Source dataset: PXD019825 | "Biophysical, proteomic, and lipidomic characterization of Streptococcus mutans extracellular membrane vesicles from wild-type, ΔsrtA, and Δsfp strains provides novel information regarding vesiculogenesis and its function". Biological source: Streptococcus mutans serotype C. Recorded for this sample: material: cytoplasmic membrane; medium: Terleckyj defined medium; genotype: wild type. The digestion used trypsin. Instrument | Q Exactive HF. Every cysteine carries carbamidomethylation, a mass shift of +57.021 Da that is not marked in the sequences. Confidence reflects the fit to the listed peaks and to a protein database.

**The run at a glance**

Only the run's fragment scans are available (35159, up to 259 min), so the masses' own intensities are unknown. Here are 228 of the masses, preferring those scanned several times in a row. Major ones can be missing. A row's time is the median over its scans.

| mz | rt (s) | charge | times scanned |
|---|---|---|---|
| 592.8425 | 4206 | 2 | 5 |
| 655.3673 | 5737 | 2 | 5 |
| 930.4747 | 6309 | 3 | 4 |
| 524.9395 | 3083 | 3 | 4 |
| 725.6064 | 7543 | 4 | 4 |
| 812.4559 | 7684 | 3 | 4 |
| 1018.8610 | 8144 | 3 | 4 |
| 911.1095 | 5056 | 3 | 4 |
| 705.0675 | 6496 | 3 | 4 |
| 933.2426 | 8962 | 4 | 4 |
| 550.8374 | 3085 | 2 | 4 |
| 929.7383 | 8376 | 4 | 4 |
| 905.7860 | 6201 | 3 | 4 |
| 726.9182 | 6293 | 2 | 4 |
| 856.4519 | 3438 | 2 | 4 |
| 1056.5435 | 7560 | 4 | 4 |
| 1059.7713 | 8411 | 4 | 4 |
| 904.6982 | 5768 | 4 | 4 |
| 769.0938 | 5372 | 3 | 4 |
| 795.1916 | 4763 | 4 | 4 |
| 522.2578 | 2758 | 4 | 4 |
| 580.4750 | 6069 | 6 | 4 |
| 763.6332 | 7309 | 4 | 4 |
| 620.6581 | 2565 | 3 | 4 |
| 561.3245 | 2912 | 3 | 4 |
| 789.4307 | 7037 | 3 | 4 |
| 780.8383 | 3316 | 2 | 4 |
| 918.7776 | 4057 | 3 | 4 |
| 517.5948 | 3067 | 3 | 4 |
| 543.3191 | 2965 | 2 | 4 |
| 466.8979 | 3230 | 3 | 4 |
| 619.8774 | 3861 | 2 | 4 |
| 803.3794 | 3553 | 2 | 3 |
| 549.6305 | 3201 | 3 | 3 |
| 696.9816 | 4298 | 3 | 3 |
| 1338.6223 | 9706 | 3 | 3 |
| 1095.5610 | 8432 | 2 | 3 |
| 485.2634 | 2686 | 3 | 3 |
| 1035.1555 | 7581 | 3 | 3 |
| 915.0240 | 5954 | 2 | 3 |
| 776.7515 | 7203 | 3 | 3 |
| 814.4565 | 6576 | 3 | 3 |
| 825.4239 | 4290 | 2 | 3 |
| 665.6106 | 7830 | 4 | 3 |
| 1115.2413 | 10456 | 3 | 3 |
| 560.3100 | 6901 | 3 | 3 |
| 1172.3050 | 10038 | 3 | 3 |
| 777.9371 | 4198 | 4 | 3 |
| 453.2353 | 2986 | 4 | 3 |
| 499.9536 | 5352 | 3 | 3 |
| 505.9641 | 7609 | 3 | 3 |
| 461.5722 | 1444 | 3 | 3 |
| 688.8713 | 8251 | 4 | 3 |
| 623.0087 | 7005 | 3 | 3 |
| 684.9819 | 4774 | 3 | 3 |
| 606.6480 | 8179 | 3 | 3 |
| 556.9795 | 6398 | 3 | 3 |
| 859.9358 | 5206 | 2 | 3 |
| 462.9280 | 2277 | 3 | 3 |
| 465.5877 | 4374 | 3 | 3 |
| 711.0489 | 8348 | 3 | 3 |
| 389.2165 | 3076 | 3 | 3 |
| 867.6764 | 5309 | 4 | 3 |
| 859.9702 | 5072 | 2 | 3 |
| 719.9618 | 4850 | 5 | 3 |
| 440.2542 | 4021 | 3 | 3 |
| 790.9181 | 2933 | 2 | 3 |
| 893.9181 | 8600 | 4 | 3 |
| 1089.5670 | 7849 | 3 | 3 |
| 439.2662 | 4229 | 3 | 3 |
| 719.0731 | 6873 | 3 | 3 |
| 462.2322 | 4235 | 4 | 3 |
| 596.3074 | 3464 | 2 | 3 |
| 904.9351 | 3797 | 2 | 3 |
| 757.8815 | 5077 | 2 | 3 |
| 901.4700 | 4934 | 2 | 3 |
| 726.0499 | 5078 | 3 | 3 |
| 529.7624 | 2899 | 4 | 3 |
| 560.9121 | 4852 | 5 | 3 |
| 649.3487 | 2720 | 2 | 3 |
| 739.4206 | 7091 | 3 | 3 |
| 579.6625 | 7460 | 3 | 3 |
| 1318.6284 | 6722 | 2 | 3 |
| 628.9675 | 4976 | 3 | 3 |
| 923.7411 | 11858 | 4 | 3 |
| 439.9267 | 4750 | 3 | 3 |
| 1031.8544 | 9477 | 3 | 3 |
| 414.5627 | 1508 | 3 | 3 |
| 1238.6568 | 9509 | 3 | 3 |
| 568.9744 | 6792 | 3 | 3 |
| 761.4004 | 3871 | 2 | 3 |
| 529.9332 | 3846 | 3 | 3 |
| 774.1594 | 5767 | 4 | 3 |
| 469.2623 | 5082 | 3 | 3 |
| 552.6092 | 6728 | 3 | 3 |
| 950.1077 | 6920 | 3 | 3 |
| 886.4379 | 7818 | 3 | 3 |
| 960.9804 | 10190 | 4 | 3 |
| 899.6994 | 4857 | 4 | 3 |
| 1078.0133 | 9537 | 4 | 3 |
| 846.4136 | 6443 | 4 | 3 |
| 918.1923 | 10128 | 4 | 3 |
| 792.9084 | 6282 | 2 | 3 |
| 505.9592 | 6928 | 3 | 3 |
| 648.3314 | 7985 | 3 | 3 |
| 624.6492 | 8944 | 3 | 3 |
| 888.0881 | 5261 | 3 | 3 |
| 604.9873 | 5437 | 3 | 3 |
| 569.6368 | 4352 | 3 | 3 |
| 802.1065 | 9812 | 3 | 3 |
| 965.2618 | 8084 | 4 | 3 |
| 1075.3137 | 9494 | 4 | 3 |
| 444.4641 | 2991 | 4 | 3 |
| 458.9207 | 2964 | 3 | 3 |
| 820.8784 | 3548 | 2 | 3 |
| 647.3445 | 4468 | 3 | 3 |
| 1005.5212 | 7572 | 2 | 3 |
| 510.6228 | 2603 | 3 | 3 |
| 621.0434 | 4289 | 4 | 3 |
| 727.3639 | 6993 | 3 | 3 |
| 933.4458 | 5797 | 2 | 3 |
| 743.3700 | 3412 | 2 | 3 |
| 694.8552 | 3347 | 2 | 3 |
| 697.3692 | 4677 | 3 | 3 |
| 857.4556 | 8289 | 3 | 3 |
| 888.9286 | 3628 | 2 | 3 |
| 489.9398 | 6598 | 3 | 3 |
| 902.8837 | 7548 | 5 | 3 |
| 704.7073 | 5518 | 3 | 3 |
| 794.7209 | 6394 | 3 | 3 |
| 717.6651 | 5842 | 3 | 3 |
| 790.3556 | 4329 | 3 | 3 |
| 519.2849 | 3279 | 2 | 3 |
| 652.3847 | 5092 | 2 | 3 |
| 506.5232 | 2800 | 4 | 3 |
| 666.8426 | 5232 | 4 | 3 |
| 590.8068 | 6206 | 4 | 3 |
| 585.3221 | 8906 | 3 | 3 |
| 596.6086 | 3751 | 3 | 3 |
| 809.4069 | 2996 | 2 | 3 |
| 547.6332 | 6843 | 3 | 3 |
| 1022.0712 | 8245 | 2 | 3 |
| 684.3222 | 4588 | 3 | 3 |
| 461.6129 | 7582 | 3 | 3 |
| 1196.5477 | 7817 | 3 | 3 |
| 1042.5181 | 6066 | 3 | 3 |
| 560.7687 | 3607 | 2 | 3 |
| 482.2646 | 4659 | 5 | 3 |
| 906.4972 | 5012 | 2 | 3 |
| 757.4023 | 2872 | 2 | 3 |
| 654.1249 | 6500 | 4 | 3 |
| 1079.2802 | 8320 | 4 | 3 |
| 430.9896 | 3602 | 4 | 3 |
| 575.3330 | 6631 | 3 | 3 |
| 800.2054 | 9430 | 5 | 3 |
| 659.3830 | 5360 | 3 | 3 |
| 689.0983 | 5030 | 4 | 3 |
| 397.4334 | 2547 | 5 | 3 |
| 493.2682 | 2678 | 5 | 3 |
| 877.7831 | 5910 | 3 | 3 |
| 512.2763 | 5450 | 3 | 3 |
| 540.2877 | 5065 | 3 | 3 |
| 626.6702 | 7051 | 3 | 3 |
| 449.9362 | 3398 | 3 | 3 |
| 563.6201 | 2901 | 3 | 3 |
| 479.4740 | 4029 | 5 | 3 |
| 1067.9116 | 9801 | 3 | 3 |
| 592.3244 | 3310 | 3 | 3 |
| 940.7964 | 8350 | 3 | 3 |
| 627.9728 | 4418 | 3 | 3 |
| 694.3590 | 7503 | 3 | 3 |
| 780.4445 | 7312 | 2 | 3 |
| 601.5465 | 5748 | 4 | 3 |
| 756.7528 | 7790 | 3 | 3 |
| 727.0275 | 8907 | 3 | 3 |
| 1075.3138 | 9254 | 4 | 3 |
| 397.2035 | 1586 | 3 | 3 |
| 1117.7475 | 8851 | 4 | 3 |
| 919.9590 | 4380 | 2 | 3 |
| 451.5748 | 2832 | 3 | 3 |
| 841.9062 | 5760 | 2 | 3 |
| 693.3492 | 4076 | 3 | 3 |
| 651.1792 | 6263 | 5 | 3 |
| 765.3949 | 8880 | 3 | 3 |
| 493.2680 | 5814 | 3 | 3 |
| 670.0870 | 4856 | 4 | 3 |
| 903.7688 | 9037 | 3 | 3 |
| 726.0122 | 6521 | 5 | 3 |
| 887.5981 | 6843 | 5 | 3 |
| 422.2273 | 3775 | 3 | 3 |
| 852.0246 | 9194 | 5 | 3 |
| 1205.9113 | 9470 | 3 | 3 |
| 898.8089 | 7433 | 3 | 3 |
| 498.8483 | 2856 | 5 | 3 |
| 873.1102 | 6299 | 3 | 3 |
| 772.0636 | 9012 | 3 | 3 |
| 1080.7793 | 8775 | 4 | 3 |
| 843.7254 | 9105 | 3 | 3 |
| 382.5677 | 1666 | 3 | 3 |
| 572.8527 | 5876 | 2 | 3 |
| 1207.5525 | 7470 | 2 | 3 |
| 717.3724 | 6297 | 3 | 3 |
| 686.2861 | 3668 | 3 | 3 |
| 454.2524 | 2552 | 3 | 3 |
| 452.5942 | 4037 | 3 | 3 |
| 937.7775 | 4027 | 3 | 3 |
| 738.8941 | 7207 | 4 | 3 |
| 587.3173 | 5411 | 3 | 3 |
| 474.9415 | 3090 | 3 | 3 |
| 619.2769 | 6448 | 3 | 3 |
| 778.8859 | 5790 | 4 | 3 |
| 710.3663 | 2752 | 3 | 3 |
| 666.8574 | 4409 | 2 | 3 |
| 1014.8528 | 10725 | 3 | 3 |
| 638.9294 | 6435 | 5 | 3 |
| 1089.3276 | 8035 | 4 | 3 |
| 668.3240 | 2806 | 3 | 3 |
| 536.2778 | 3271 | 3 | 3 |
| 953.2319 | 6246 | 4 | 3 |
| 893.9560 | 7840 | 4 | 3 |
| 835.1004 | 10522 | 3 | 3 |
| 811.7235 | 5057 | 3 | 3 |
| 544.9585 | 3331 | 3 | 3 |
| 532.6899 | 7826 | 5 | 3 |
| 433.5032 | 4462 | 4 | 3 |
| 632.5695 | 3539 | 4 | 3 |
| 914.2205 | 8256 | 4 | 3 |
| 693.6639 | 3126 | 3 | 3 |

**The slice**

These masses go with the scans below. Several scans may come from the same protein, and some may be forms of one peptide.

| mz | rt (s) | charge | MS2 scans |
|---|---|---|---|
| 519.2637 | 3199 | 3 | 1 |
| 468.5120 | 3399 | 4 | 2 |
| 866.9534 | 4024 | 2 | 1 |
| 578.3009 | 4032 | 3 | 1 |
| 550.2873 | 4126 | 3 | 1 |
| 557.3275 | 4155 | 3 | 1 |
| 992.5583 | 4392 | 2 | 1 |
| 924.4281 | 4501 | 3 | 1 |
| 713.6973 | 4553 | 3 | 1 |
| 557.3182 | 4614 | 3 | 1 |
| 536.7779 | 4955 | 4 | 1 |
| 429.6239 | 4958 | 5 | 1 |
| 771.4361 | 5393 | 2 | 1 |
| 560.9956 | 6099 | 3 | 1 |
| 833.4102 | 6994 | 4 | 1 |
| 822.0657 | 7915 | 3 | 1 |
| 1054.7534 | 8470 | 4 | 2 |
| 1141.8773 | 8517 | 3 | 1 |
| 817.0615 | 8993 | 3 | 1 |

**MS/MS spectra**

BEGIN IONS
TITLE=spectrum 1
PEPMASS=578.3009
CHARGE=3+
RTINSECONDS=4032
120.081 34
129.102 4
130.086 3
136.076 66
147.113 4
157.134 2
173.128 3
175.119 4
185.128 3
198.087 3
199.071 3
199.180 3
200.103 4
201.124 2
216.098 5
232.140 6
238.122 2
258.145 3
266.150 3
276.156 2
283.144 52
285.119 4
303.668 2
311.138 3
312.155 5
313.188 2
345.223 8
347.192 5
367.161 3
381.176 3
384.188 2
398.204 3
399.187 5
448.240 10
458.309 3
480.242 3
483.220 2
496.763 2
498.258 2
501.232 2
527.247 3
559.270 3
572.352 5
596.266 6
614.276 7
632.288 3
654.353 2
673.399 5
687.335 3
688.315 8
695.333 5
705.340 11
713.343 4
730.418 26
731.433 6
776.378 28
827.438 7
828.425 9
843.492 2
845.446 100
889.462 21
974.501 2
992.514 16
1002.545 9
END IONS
Ion assignments:
- y1 +K, 147.113
- y2 +E, 276.156
- y3 +A, 347.192
- y4 +T, 448.240
- y6 +QE, 705.340
- y7 +A, 776.378
- y8 +L, 889.462
- y9 +I, 1002.545
- b6, 632.288
- y1-H2O, 129.102
- y1-NH3, 130.086
- y2-H2O, 258.145
- y5-H2O, 559.270
- y6-H2O, 687.335
- y6-NH3, 688.315
- b2-H2O, 199.071
- b3-H2O, 312.155
- b4-H2O, 399.187
- b5-H2O, 527.247
- b6-H2O, 614.276
- b7-H2O, 713.343
- LAQ internal, 313.188
Suggested sequence: ESLSQSVILAQETAEK (confidence 99%)
Source protein: DivIVA domain-containing protein (IGS65_005155, A0AAX1K0I7)

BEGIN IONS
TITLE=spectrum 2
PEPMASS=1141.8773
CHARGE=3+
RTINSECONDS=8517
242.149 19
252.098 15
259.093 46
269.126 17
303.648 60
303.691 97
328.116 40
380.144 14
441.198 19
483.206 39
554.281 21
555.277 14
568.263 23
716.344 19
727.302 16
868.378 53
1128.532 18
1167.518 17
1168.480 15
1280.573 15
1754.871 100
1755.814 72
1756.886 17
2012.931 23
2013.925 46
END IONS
Ion assignments:
- y4, 568.263
- y6 +HY, 868.378
- y8 +FL, 1128.532
- y14, 1754.871
- y16 +EE, 2012.931
- b2 +QL, 242.149
- b4-NH3, 483.206
- b6-H2O, 727.302
- b10-H2O, 1167.518
- b10-NH3, 1168.480
- b11-H2O, 1280.573
- EE internal, 259.093
- PDD internal, 328.116
- PDDL internal, 441.198
- PDDLL internal, 554.281
- y16 isotope, 2013.925
Suggested sequence: QLEEMNPDDLLIEEPSLESLFLHYYEEK (confidence 60%)
Source protein: ABC transporter ATP-binding protein (IGS65_002910, A0AAX1K4M4), if the peptide is right

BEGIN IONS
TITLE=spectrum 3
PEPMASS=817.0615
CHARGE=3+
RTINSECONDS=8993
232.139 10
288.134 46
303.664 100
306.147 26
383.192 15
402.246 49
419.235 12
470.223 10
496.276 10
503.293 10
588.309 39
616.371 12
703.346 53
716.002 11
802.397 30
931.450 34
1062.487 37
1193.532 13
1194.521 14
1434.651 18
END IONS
Ion assignments:
- y2 +GR, 232.139
- y4 +GI, 402.246
- y6 +AD, 588.309
- y7 +N[Deamidated], 703.346
- y8 +V, 802.397
- y9 +E, 931.450
- y10 +M, 1062.487
- y11 +M, 1193.532
- y13 +IQ, 1434.651
- b3 +GTF, 306.147
- b4 +I, 419.235
- b3-H2O, 288.134
- PDGI internal, 383.192
- PDGII internal, 496.276
Suggested sequence: GTFIVDPDGIIQMMEVN[Deamidated]ADGIGR (confidence 99%)
Source protein: Alkyl hydroperoxide reductase C (ahpC, O66265)

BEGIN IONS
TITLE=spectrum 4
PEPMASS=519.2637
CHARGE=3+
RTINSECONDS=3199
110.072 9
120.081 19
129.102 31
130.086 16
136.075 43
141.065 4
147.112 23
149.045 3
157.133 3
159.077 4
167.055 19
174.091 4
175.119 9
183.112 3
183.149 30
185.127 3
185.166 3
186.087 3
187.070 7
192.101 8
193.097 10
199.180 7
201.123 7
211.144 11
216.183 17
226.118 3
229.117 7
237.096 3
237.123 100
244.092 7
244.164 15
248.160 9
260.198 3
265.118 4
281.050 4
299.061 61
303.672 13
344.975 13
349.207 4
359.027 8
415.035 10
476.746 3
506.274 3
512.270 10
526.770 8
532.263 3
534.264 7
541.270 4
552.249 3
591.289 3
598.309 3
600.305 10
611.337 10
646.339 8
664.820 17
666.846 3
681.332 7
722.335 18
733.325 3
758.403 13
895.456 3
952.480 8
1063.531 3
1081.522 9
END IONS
Ion assignments:
- y1 +K, 147.112
- y2 +T, 248.160
- y3 +T, 349.207
- y4 +Y, 512.270
- y5 +V, 611.337
- y6 +F, 758.403
- y7 +H, 895.456
- y8 +G, 952.480
- y8 2+, 476.746
- y9 +E, 1081.522
- y9 2+, 541.270
- y11 2+ +PL, 646.339
- b2 +TY, 265.118
- y1-H2O, 129.102
- y1-NH3, 130.086
- y9-H2O, 1063.531
- y9-H2O 2+, 532.263
- a2, 237.123
- EG-CO internal, 159.077
- PL-CO internal, 183.149
- EG internal, 187.070
- PL internal, 211.144
- PLEGH internal, 534.264
- PLEGHF internal, 681.332
- imm(H), 110.072
- imm(F), 120.081
- imm(Y), 136.075
Suggested sequence: TYPLEGHFVYTTK (confidence 99%)
Source protein: Carbonic anhydrase (cah, Q8CVC3)

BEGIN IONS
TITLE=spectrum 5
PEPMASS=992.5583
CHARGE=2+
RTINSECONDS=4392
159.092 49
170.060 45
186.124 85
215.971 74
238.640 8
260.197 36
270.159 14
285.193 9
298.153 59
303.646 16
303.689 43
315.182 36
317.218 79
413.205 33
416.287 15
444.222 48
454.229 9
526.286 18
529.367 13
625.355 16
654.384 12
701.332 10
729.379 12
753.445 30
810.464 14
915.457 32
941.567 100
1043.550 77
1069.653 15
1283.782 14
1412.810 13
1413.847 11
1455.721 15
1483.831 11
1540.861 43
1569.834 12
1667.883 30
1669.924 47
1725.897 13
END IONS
Ion assignments:
- y2 +KI, 260.197
- y3 +G, 317.218
- y4 +V, 416.287
- y5 +L, 529.367
- y9, 941.567
- y10 +K, 1069.653
- y12 +TL, 1283.782
- y13 +E, 1412.810
- y16 +EGA, 1669.924
- b2 +WK, 315.182
- b3 +E, 444.222
- b6 +GAE, 701.332
- b8 +TL, 915.457
- b9 +K, 1043.550
- b13, 1455.721
- b15 +LV, 1667.883
- b2-NH3, 298.153
- GK internal, 186.124
- VGK internal, 285.193
- PSLD internal, 413.205
- PSLDL internal, 526.286
- PSLDLV internal, 625.355
- imm(W), 159.092
Suggested sequence: WKEGAETLKPSLDLVGKI (confidence 99%)
Source protein: Alkyl hydroperoxide reductase C (ahpC, O66265)

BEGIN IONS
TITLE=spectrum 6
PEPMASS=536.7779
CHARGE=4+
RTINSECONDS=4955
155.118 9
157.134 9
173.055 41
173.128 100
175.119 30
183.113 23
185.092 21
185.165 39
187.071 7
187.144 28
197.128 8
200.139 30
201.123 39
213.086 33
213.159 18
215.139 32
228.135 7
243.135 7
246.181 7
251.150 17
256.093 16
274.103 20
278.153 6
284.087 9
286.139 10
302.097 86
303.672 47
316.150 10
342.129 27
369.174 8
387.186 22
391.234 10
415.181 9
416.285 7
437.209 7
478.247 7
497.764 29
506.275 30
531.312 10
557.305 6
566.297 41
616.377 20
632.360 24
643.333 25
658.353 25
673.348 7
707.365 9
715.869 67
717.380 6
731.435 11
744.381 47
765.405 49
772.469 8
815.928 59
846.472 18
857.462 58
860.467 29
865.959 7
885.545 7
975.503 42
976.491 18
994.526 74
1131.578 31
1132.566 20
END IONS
Ion assignments:
- y1 +R, 175.119
- y4 +SML, 506.275
- y5 +H, 643.333
- y6 +T, 744.381
- y7 +L, 857.462
- y8 +H, 994.526
- y8 2+, 497.764
- y9 +H, 1131.578
- y9 2+, 566.297
- y11 2+ +AI, 658.353
- y12 2+ +D, 715.869
- y13 2+ +V, 765.405
- y14 2+ +T, 815.928
- b2 +N[Deamidated]G, 173.055
- b3 +E, 302.097
- b4 +I, 415.181
- y12-NH3 2+, 707.365
- b3-H2O, 284.087
- b11-H2O, 1132.566
- b18-H2O 2+, 976.491
- a3, 274.103
- a4, 387.186
- VT-CO internal, 173.128
- VT-H2O internal, 183.113
- IV-CO internal, 185.165
- GE internal, 187.071
- LT-CO internal, 187.144
- LT-H2O internal, 197.128
- VT internal, 201.123
- IV internal, 213.159
- LT internal, 215.139
- EI internal, 243.135
- IH internal, 251.150
- VDA internal, 286.139
- TVD internal, 316.150
Suggested sequence: N[Deamidated]GEIVTVDAIHHLTHSMLR (confidence 95%)
Source protein: ABC transporter ATP-binding protein (IGS65_002910, A0AAX1K4M4)

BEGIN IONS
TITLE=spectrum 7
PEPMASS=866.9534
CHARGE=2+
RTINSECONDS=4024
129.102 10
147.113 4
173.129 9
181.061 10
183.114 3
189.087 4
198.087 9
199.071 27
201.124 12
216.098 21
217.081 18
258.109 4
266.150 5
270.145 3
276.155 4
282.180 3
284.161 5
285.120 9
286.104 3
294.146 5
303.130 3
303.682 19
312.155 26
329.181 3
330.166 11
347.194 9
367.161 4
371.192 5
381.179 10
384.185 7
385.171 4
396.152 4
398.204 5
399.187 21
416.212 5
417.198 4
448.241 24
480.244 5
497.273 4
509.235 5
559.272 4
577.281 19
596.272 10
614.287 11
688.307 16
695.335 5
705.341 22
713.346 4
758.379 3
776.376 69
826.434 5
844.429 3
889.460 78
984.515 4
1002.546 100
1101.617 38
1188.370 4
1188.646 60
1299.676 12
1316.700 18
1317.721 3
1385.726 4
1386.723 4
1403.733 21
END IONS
The same neutral mass as scan 1, in a different charge state and at about the same time. Shared peaks include that scan's y1, y2, y3, y4, y6, y7, y8 and y9.
Ion assignments:
- y1 +K, 147.113
- y2 +E, 276.155
- y3 +A, 347.194
- y4 +T, 448.241
- y5 +E, 577.281
- y6 +Q, 705.341
- y7 +A, 776.376
- y8 +L, 889.460
- y9 +I, 1002.546
- y10 +V, 1101.617
- y11 +S, 1188.646
- y12 +Q, 1316.700
- y13 +S, 1403.733
- b2 +ES, 217.081
- b3 +L, 330.166
- b4 +S, 417.198
- b13, 1386.723
- y1-H2O, 129.102
- y3-H2O, 329.181
- y5-H2O, 559.272
- y6-NH3, 688.307
- y12-NH3, 1299.676
- y13-H2O, 1385.726
- b2-H2O, 199.071
- b3-H2O, 312.155
- b4-H2O, 399.187
- b7-H2O, 713.346
- b8-H2O, 826.434
- a2, 189.087
- SL-CO internal, 173.129
- SL-H2O internal, 183.114
- SQ-H2O internal, 198.087
- SL internal, 201.124
- SQ internal, 216.098
- QE internal, 258.109
- SQS-H2O internal, 285.120
- SQS internal, 303.130
- SLSQ internal, 416.212
Suggested sequence: ESLSQSVILAQETAEK (confidence 99%)
Source protein: DivIVA domain-containing protein (IGS65_005155, A0AAX1K0I7)

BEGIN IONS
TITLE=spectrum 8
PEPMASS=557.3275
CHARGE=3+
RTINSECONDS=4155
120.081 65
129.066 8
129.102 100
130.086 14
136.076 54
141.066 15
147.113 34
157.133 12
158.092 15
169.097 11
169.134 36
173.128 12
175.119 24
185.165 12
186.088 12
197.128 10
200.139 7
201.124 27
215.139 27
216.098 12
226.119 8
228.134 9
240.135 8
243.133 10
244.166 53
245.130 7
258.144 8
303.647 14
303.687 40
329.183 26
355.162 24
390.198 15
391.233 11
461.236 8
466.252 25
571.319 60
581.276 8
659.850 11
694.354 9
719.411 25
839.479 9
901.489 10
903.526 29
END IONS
Ion assignments:
- y1 +K, 147.113
- y2 +P, 244.166
- y3 +F, 391.233
- y6 +SQL, 719.411
- y8 +AI, 903.526
- b5, 571.319
- y1-H2O, 129.102
- y1-NH3, 130.086
- b2-NH3, 226.119
- LSQ internal, 329.183
- imm(F), 120.081
Suggested sequence: KNLSQPVAISQLFPK (confidence 90%)
Source protein: Carbonic anhydrase (cah, Q8CVC3)

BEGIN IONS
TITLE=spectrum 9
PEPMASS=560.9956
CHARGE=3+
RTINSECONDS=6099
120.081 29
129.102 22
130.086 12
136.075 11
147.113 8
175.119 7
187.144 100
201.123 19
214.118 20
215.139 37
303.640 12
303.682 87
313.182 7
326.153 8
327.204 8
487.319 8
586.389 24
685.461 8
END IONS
Ion assignments:
- y1 +K, 147.113
- y3 2+ +LI, 187.144
- y4 +N, 487.319
- y5 +V, 586.389
- y6 +V, 685.461
- b2 +TI, 215.139
- y1-H2O, 129.102
- y1-NH3, 130.086
- VN internal, 214.118
- PPM internal, 326.153
- QVV internal, 327.204
Suggested sequence: TILPPMTNQVVNLIK (confidence 90%)
Source protein: Amino acid ABC transporter permease (IGS65_001105, A0AAX1K3L1)

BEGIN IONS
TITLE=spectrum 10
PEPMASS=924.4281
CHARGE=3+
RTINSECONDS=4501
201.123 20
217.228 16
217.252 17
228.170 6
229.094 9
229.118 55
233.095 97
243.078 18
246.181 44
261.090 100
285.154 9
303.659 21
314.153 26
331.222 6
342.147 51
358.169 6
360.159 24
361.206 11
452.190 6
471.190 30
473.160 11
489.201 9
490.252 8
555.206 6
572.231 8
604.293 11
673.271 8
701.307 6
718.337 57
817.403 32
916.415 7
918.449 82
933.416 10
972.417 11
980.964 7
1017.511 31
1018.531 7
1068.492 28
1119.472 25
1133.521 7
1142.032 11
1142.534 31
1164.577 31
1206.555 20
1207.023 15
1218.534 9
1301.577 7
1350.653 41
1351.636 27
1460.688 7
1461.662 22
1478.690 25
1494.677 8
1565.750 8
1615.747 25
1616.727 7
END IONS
Ion assignments:
- y2 +VK, 246.181
- y3 +D, 361.206
- y4 +E, 490.252
- y5 +N, 604.293
- y6 +N, 718.337
- y7 +V, 817.403
- y8 +T, 918.449
- y9 +V, 1017.511
- y10 +F, 1164.577
- y12 +GE, 1350.653
- y13 +Q, 1478.690
- y14 +H, 1615.747
- y19 2+, 1068.492
- y20 2+ +F, 1142.032
- y21 2+ +E, 1206.555
- b2 +EM, 261.090
- b3 +V, 360.159
- b4 +E, 489.201
- y2-H2O, 228.170
- y6-NH3, 701.307
- y13-H2O, 1460.688
- y13-NH3, 1461.662
- y17-NH3 2+, 980.964
- y20-NH3 2+, 1133.521
- b2-H2O, 243.078
- b3-H2O, 342.147
- b4-H2O, 471.190
- a2, 233.095
- VT internal, 201.123
- NN internal, 229.094
- VE internal, 229.118
- SAQA internal, 358.169
- HQGE internal, 452.190
- NNED internal, 473.160
Suggested sequence: EMVEFSAQAYHQGEFVTVNNEDVK (confidence 99%)
Source protein: Alkyl hydroperoxide reductase C (ahpC, O66265)

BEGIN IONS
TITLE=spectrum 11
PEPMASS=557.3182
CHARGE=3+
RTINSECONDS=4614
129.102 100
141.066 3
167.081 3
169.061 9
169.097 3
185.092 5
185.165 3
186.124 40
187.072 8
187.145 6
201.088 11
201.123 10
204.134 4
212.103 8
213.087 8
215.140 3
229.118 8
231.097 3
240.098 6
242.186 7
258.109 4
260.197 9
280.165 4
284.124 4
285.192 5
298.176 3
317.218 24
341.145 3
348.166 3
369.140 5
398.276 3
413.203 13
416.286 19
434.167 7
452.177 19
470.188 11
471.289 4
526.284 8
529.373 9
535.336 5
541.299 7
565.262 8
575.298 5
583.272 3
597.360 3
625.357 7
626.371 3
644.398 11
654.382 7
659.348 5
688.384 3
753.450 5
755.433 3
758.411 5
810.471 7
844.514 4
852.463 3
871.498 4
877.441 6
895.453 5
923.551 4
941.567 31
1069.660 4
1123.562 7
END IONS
Compared with scan 5, the neutral mass is about 314.17 Da lighter. The peaks in common include scan 5's y2, y3, y4, y5, y9 and y10.
Ion assignments:
- y2 +KI, 260.197
- y3 +G, 317.218
- y4 +V, 416.286
- y5 +L, 529.373
- y6 +D, 644.398
- y8 +SL, 844.514
- y9 +P, 941.567
- y9 2+, 471.289
- y10 +K, 1069.660
- y10 2+, 535.336
- b2 +EG, 187.072
- b3 +A, 258.109
- y2-H2O, 242.186
- y4-H2O, 398.276
- y9-H2O, 923.551
- b2-H2O, 169.061
- b3-H2O, 240.098
- b4-H2O, 369.140
- b5-H2O, 470.188
- b6-H2O, 583.272
- b9-H2O, 895.453
- b11-H2O, 1123.562
- PSL-H2O internal, 280.165
- VGK internal, 285.192
- PSL internal, 298.176
- PSLD internal, 413.203
- PSLDL internal, 526.284
- PSLDLV internal, 625.357
Suggested sequence: EGAETLKPSLDLVGKI (confidence 99%)
Source protein: Alkyl hydroperoxide reductase C (ahpC, O66265)

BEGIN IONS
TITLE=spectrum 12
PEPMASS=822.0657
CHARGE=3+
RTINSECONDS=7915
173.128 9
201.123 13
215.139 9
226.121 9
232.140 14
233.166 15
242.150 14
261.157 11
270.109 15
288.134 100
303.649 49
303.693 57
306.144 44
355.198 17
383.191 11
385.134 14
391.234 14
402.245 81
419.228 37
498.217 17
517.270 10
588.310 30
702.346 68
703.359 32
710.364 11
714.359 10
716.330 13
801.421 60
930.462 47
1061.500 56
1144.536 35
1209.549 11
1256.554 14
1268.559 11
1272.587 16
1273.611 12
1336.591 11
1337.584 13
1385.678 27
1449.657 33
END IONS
Relative to scan 3, the neutral mass is about 15.01 Da heavier. The peaks in common include scan 3's b3, b4, y2, y4 and y6.
Ion assignments:
- y2 +GR, 232.140
- y4 +GI, 402.245
- y5 +D, 517.270
- y6 +A, 588.310
- y7 +N, 702.346
- y8 +V, 801.421
- y9 +E, 930.462
- y10 +M, 1061.500
- y12 +QM[Oxidation], 1336.591
- b3 +GTF, 306.144
- b4 +I, 419.228
- y11-CH4SO, 1144.536
- y13-H2O 2+, 716.330
- b3-H2O, 288.134
- b13-H2O, 1385.678
- a4, 391.234
- FI-CO internal, 233.166
- IQ internal, 242.150
- FI internal, 261.157
- PDG internal, 270.109
- PDGI internal, 383.191
- DPDG internal, 385.134
- y12 isotope, 1337.584
Suggested sequence: GTFIVDPDGIIQM[Oxidation]MEVNADGIGR (confidence 98%)
Source protein: Alkyl hydroperoxide reductase C (ahpC, O66265)

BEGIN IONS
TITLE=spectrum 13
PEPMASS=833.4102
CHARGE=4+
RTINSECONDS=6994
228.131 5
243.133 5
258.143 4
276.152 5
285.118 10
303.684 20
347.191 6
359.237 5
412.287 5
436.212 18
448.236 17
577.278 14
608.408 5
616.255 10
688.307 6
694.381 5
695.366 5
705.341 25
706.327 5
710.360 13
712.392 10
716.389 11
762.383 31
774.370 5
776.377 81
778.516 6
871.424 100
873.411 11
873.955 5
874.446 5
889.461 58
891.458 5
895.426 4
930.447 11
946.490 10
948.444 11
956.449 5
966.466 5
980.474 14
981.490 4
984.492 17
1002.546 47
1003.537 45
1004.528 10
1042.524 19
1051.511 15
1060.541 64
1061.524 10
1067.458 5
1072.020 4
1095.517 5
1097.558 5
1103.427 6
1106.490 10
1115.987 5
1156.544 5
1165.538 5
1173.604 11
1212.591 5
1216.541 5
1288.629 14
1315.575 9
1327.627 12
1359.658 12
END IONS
Against scan 7, this peptide measures about 1597.72 Da heavier. Shared peaks include that scan's y2, y3, y4, y5, y6, y7, y8 and y9.
Ion assignments:
- y2 +EK, 276.152
- y3 +A, 347.191
- y4 +T, 448.236
- y5 +E, 577.278
- y6 +Q, 705.341
- y7 +A, 776.377
- y8 +L, 889.461
- y9 +I, 1002.546
- b2 +EL, 243.133
- b9, 1095.517
- y2-H2O, 258.143
- y6-NH3, 688.307
- b6-H2O, 710.360
- b8-H2O, 930.447
- b19-H2O 2+, 1106.490
- b20-NH3 2+, 1156.544
- b21-H2O 2+, 1212.591
Suggested sequence: ELEDKLGYFDEMKESLSQSVILAQETAEK (confidence 90%)
Source protein: DivIVA domain-containing protein (IGS65_005155, A0AAX1K0I7)

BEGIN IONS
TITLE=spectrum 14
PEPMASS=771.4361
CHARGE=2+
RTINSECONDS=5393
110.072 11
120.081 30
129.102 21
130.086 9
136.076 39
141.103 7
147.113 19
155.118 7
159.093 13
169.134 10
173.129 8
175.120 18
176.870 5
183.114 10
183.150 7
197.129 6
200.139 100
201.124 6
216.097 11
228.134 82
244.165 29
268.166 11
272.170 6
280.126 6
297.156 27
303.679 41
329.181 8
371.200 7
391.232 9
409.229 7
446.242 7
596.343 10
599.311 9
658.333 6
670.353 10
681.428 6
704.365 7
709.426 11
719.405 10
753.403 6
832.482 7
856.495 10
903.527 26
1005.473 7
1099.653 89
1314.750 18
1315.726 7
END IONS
Compared with scan 8, this peptide measures about 128.10 Da lighter. Shared peaks include that scan's y1, y2, y3, y6 and y8.
Ion assignments:
- y1 +K, 147.113
- y2 +P, 244.165
- y3 +F, 391.232
- y6 +SQL, 719.405
- y7 +I, 832.482
- y8 +A, 903.527
- y10 +PV, 1099.653
- y12 +SQ, 1314.750
- b2 +NL, 228.134
- y1-H2O, 129.102
- y1-NH3, 130.086
- b3-H2O, 297.156
- a2, 200.139
- PV-CO internal, 169.134
- LS-CO internal, 173.129
- LS-H2O internal, 183.114
- PV internal, 197.129
- LS internal, 201.124
- SQ internal, 216.097
- PVA internal, 268.166
- LSQ internal, 329.181
- PVAISQ internal, 596.343
- imm(F), 120.081
Suggested sequence: NLSQPVAISQLFPK (confidence 99%)
Source protein: Carbonic anhydrase (cah, Q8CVC3)

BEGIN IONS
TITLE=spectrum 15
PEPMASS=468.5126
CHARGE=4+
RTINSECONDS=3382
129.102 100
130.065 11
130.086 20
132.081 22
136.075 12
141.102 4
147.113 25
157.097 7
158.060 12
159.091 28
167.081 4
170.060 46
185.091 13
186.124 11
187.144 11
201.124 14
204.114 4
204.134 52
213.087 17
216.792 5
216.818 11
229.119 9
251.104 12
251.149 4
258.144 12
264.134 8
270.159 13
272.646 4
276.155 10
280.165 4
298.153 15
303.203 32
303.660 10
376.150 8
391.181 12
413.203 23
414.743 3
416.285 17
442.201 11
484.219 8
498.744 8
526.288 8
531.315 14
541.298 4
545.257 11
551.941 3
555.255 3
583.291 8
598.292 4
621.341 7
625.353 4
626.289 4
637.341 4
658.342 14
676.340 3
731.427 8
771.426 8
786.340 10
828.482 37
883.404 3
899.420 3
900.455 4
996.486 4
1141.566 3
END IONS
Compared with scan 5, the neutral mass is about 113.08 Da lighter. Moved by the same mass: that scan's y2 to 147.113 (y1 here), y3 to 204.134 (y2 here), y4 to 303.203 (y3 here), y5 to 416.285 (y4 here), y9 to 828.482 (y8 here).
Ion assignments:
- y1 +K, 147.113
- y2 +G, 204.134
- y3 +V, 303.203
- y4 +L, 416.285
- y5 +D, 531.315
- y7 +SL, 731.427
- y8 +P, 828.482
- y8 2+, 414.743
- y1-H2O, 129.102
- y1-NH3, 130.086
- y2-H2O, 186.124
- b2-NH3, 298.153
- b4-NH3, 484.219
- b5-NH3, 555.255
- PSLD internal, 413.203
- PSLDL internal, 526.288
- PSLDLV internal, 625.353
- imm(W), 159.091
Suggested sequence: WKEGAETLKPSLDLVGK (confidence 90%)
Source protein: Alkyl hydroperoxide reductase C (ahpC, O66265)

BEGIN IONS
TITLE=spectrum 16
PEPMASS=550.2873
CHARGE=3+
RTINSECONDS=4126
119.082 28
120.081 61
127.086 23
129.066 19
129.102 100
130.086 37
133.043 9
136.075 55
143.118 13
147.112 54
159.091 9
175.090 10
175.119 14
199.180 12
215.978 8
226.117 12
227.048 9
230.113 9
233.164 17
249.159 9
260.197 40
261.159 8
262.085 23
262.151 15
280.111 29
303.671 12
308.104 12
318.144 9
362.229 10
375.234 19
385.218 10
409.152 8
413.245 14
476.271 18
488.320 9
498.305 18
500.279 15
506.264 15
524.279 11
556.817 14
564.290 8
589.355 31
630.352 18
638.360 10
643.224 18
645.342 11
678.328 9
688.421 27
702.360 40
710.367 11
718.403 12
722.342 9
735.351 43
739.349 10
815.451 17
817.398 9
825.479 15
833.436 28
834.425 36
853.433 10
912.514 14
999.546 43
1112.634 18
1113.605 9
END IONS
Ion assignments:
- y1 +K, 147.112
- y2 +I, 260.197
- y4 +SE, 476.271
- y5 +L, 589.355
- y6 +V, 688.421
- y7 +H, 825.479
- y7 2+, 413.245
- y8 +S, 912.514
- y9 +S, 999.546
- y9 2+, 500.279
- y10 +L, 1112.634
- y10 2+, 556.817
- y11 2+ +F, 630.352
- y12 2+ +C, 710.367
- b2 +GA, 129.066
- b3 +T, 230.113
- y1-H2O, 129.102
- y1-NH3, 130.086
- TCF internal, 409.152
- imm(F), 120.081
- imm(C(cam)), 133.043
Suggested sequence: GATCFLSSHVLSEIK (confidence 90%)
Source protein: ABC transporter ATP-binding protein (IGS65_002910, A0AAX1K4M4)

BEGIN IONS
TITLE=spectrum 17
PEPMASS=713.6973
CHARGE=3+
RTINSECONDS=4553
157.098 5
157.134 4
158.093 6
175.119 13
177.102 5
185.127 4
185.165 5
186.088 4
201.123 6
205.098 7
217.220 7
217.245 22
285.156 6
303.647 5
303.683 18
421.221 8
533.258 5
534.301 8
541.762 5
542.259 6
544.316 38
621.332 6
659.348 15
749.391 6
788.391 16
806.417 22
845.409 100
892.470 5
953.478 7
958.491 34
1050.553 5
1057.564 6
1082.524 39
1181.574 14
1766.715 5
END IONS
Ion assignments:
- y1 +R, 175.119
- y5, 544.316
- y6 +D, 659.348
- y7 +E, 788.391
- y8 +G, 845.409
- y9 +L, 958.491
- y10 +V, 1057.564
- b4, 421.221
- b5 +L, 534.301
- b6 +S, 621.332
- b7 +Q, 749.391
- b8 +G, 806.417
- b9 +F, 953.478
- b10 +E, 1082.524
- b10 2+, 541.762
- b11 +V, 1181.574
- y1-NH3, 158.093
- b10-NH3 2+, 533.258
- a2, 157.098
- LA-CO internal, 157.134
- GF-CO internal, 177.102
- LA internal, 185.127
- QG internal, 186.088
- LS internal, 201.123
- GF internal, 205.098
- b10 2+ isotope, 542.259
Suggested sequence: PSHVLSQGFEVLGEDGLAQR (confidence 99%)
Source protein: Alkyl hydroperoxide reductase C (ahpC, O66265)

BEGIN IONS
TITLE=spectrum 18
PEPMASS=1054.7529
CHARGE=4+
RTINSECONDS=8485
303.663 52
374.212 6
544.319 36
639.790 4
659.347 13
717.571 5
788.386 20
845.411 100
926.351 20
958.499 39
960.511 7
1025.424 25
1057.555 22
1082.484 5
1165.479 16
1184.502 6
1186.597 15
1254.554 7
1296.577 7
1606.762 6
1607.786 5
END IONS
Relative to scan 17, the neutral mass is about 2076.91 Da heavier. Shared peaks include that scan's y5, y6, y7, y8, y9 and y10.
Ion assignments:
- y3 +AQR, 374.212
- y5 +GL, 544.319
- y6 +D, 659.347
- y7 +E, 788.386
- y8 +G, 845.411
- y9 +L, 958.499
- y10 +V, 1057.555
- y11 +E, 1186.597
- b8, 926.351
- b9 +V, 1025.424
- b12 +GTI, 1296.577
- b11-H2O, 1165.479
- b12-H2O 2+, 639.790
Suggested sequence: AWHDDSDVVGTITYTMIGDPSHVLSQGFEVLGEDGLAQR (confidence 90%)
Source protein: Alkyl hydroperoxide reductase C (ahpC, O66265)

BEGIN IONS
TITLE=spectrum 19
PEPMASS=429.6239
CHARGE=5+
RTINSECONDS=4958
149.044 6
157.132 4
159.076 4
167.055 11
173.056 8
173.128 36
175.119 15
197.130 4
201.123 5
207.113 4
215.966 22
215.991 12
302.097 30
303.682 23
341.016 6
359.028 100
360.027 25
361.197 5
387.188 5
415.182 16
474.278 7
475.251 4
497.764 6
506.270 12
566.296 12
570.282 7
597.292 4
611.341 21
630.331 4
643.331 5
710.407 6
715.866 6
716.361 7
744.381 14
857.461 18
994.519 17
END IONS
Same neutral mass as scan 6, in a different charge state and at about the same time. The peaks in common include that scan's y4, y5, y6, y7, y8, y8 2+, y9 2+ and y12 2+.
Ion assignments:
- y1 +R, 175.119
- y4 +SML, 506.270
- y5 +H, 643.331
- y6 +T, 744.381
- y7 +L, 857.461
- y8 +H, 994.519
- y8 2+, 497.764
- y9 2+ +H, 566.296
- y12 2+ +DAI, 715.866
- b2 +N[Deamidated]G, 173.056
- b3 +E, 302.097
- b4 +I, 415.182
- b6-H2O, 597.292
- a4, 387.188
- y12 2+ isotope, 716.361
Suggested sequence: N[Deamidated]GEIVTVDAIHHLTHSMLR (confidence 98%)
Source protein: ABC transporter ATP-binding protein (IGS65_002910, A0AAX1K4M4)

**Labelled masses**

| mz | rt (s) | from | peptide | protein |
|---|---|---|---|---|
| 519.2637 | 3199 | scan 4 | TYPLEGHFVYTTK | cah |
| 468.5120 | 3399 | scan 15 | WKEGAETLKPSLDLVGK | ahpC |
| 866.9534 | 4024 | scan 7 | ESLSQSVILAQETAEK | DivIVA domain-containing protein (A0AAX1K0I7) |
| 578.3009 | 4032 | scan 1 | ESLSQSVILAQETAEK | DivIVA domain-containing protein (A0AAX1K0I7) |
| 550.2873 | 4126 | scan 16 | GATCFLSSHVLSEIK | ABC transporter ATP-binding protein (A0AAX1K4M4) |
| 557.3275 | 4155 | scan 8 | KNLSQPVAISQLFPK | cah |
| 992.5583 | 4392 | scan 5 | WKEGAETLKPSLDLVGKI | ahpC |
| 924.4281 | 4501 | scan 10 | EMVEFSAQAYHQGEFVTVNNEDVK | ahpC |
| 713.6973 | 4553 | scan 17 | PSHVLSQGFEVLGEDGLAQR | ahpC |
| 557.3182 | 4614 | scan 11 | EGAETLKPSLDLVGKI | ahpC |
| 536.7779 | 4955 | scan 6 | N[Deamidated]GEIVTVDAIHHLTHSMLR | ABC transporter ATP-binding protein (A0AAX1K4M4) |
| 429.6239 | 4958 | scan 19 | N[Deamidated]GEIVTVDAIHHLTHSMLR | ABC transporter ATP-binding protein (A0AAX1K4M4) |
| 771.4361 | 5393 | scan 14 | NLSQPVAISQLFPK | cah |
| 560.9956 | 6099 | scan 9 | TILPPMTNQVVNLIK | Amino acid ABC transporter permease (A0AAX1K3L1) |
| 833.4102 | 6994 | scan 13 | ELEDKLGYFDEMKESLSQSVILAQETAEK | DivIVA domain-containing protein (A0AAX1K0I7) |
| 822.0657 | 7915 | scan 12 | GTFIVDPDGIIQM[Oxidation]MEVNADGIGR | ahpC |
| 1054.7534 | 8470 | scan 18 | AWHDDSDVVGTITYTMIGDPSHVLSQGFEVLGEDGLAQR | ahpC |
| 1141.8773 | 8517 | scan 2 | QLEEMNPDDLLIEEPSLESLFLHYYEEK (uncertain) | ABC transporter ATP-binding protein (A0AAX1K4M4), if the peptide is right |
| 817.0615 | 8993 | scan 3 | GTFIVDPDGIIQMMEVN[Deamidated]ADGIGR | ahpC |

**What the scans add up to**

- Scans 1, 7 and 13: 2 peptides of DivIVA domain-containing protein (IGS65_005155, A0AAX1K0I7). These scans cover residues 52-80 of its 271 residues.
- Scans 3, 5, 10, 11, 12, 15, 17 and 18: 7 peptides of Alkyl hydroperoxide reductase C (ahpC, O66265). These scans cover residues 7-30, 81-142 and 169-186 of its 186 residues.
- Scans 4, 8 and 14: 3 peptides of Carbonic anhydrase (cah, Q8CVC3). These scans cover residues 134-146 and 181-195 of its 256 residues.
- Scans 6, 16 and 19: 2 peptides of ABC transporter ATP-binding protein (IGS65_002910, A0AAX1K4M4). These scans cover residues 184-198 and 209-227 of its 286 residues. Scan 2 may belong here too.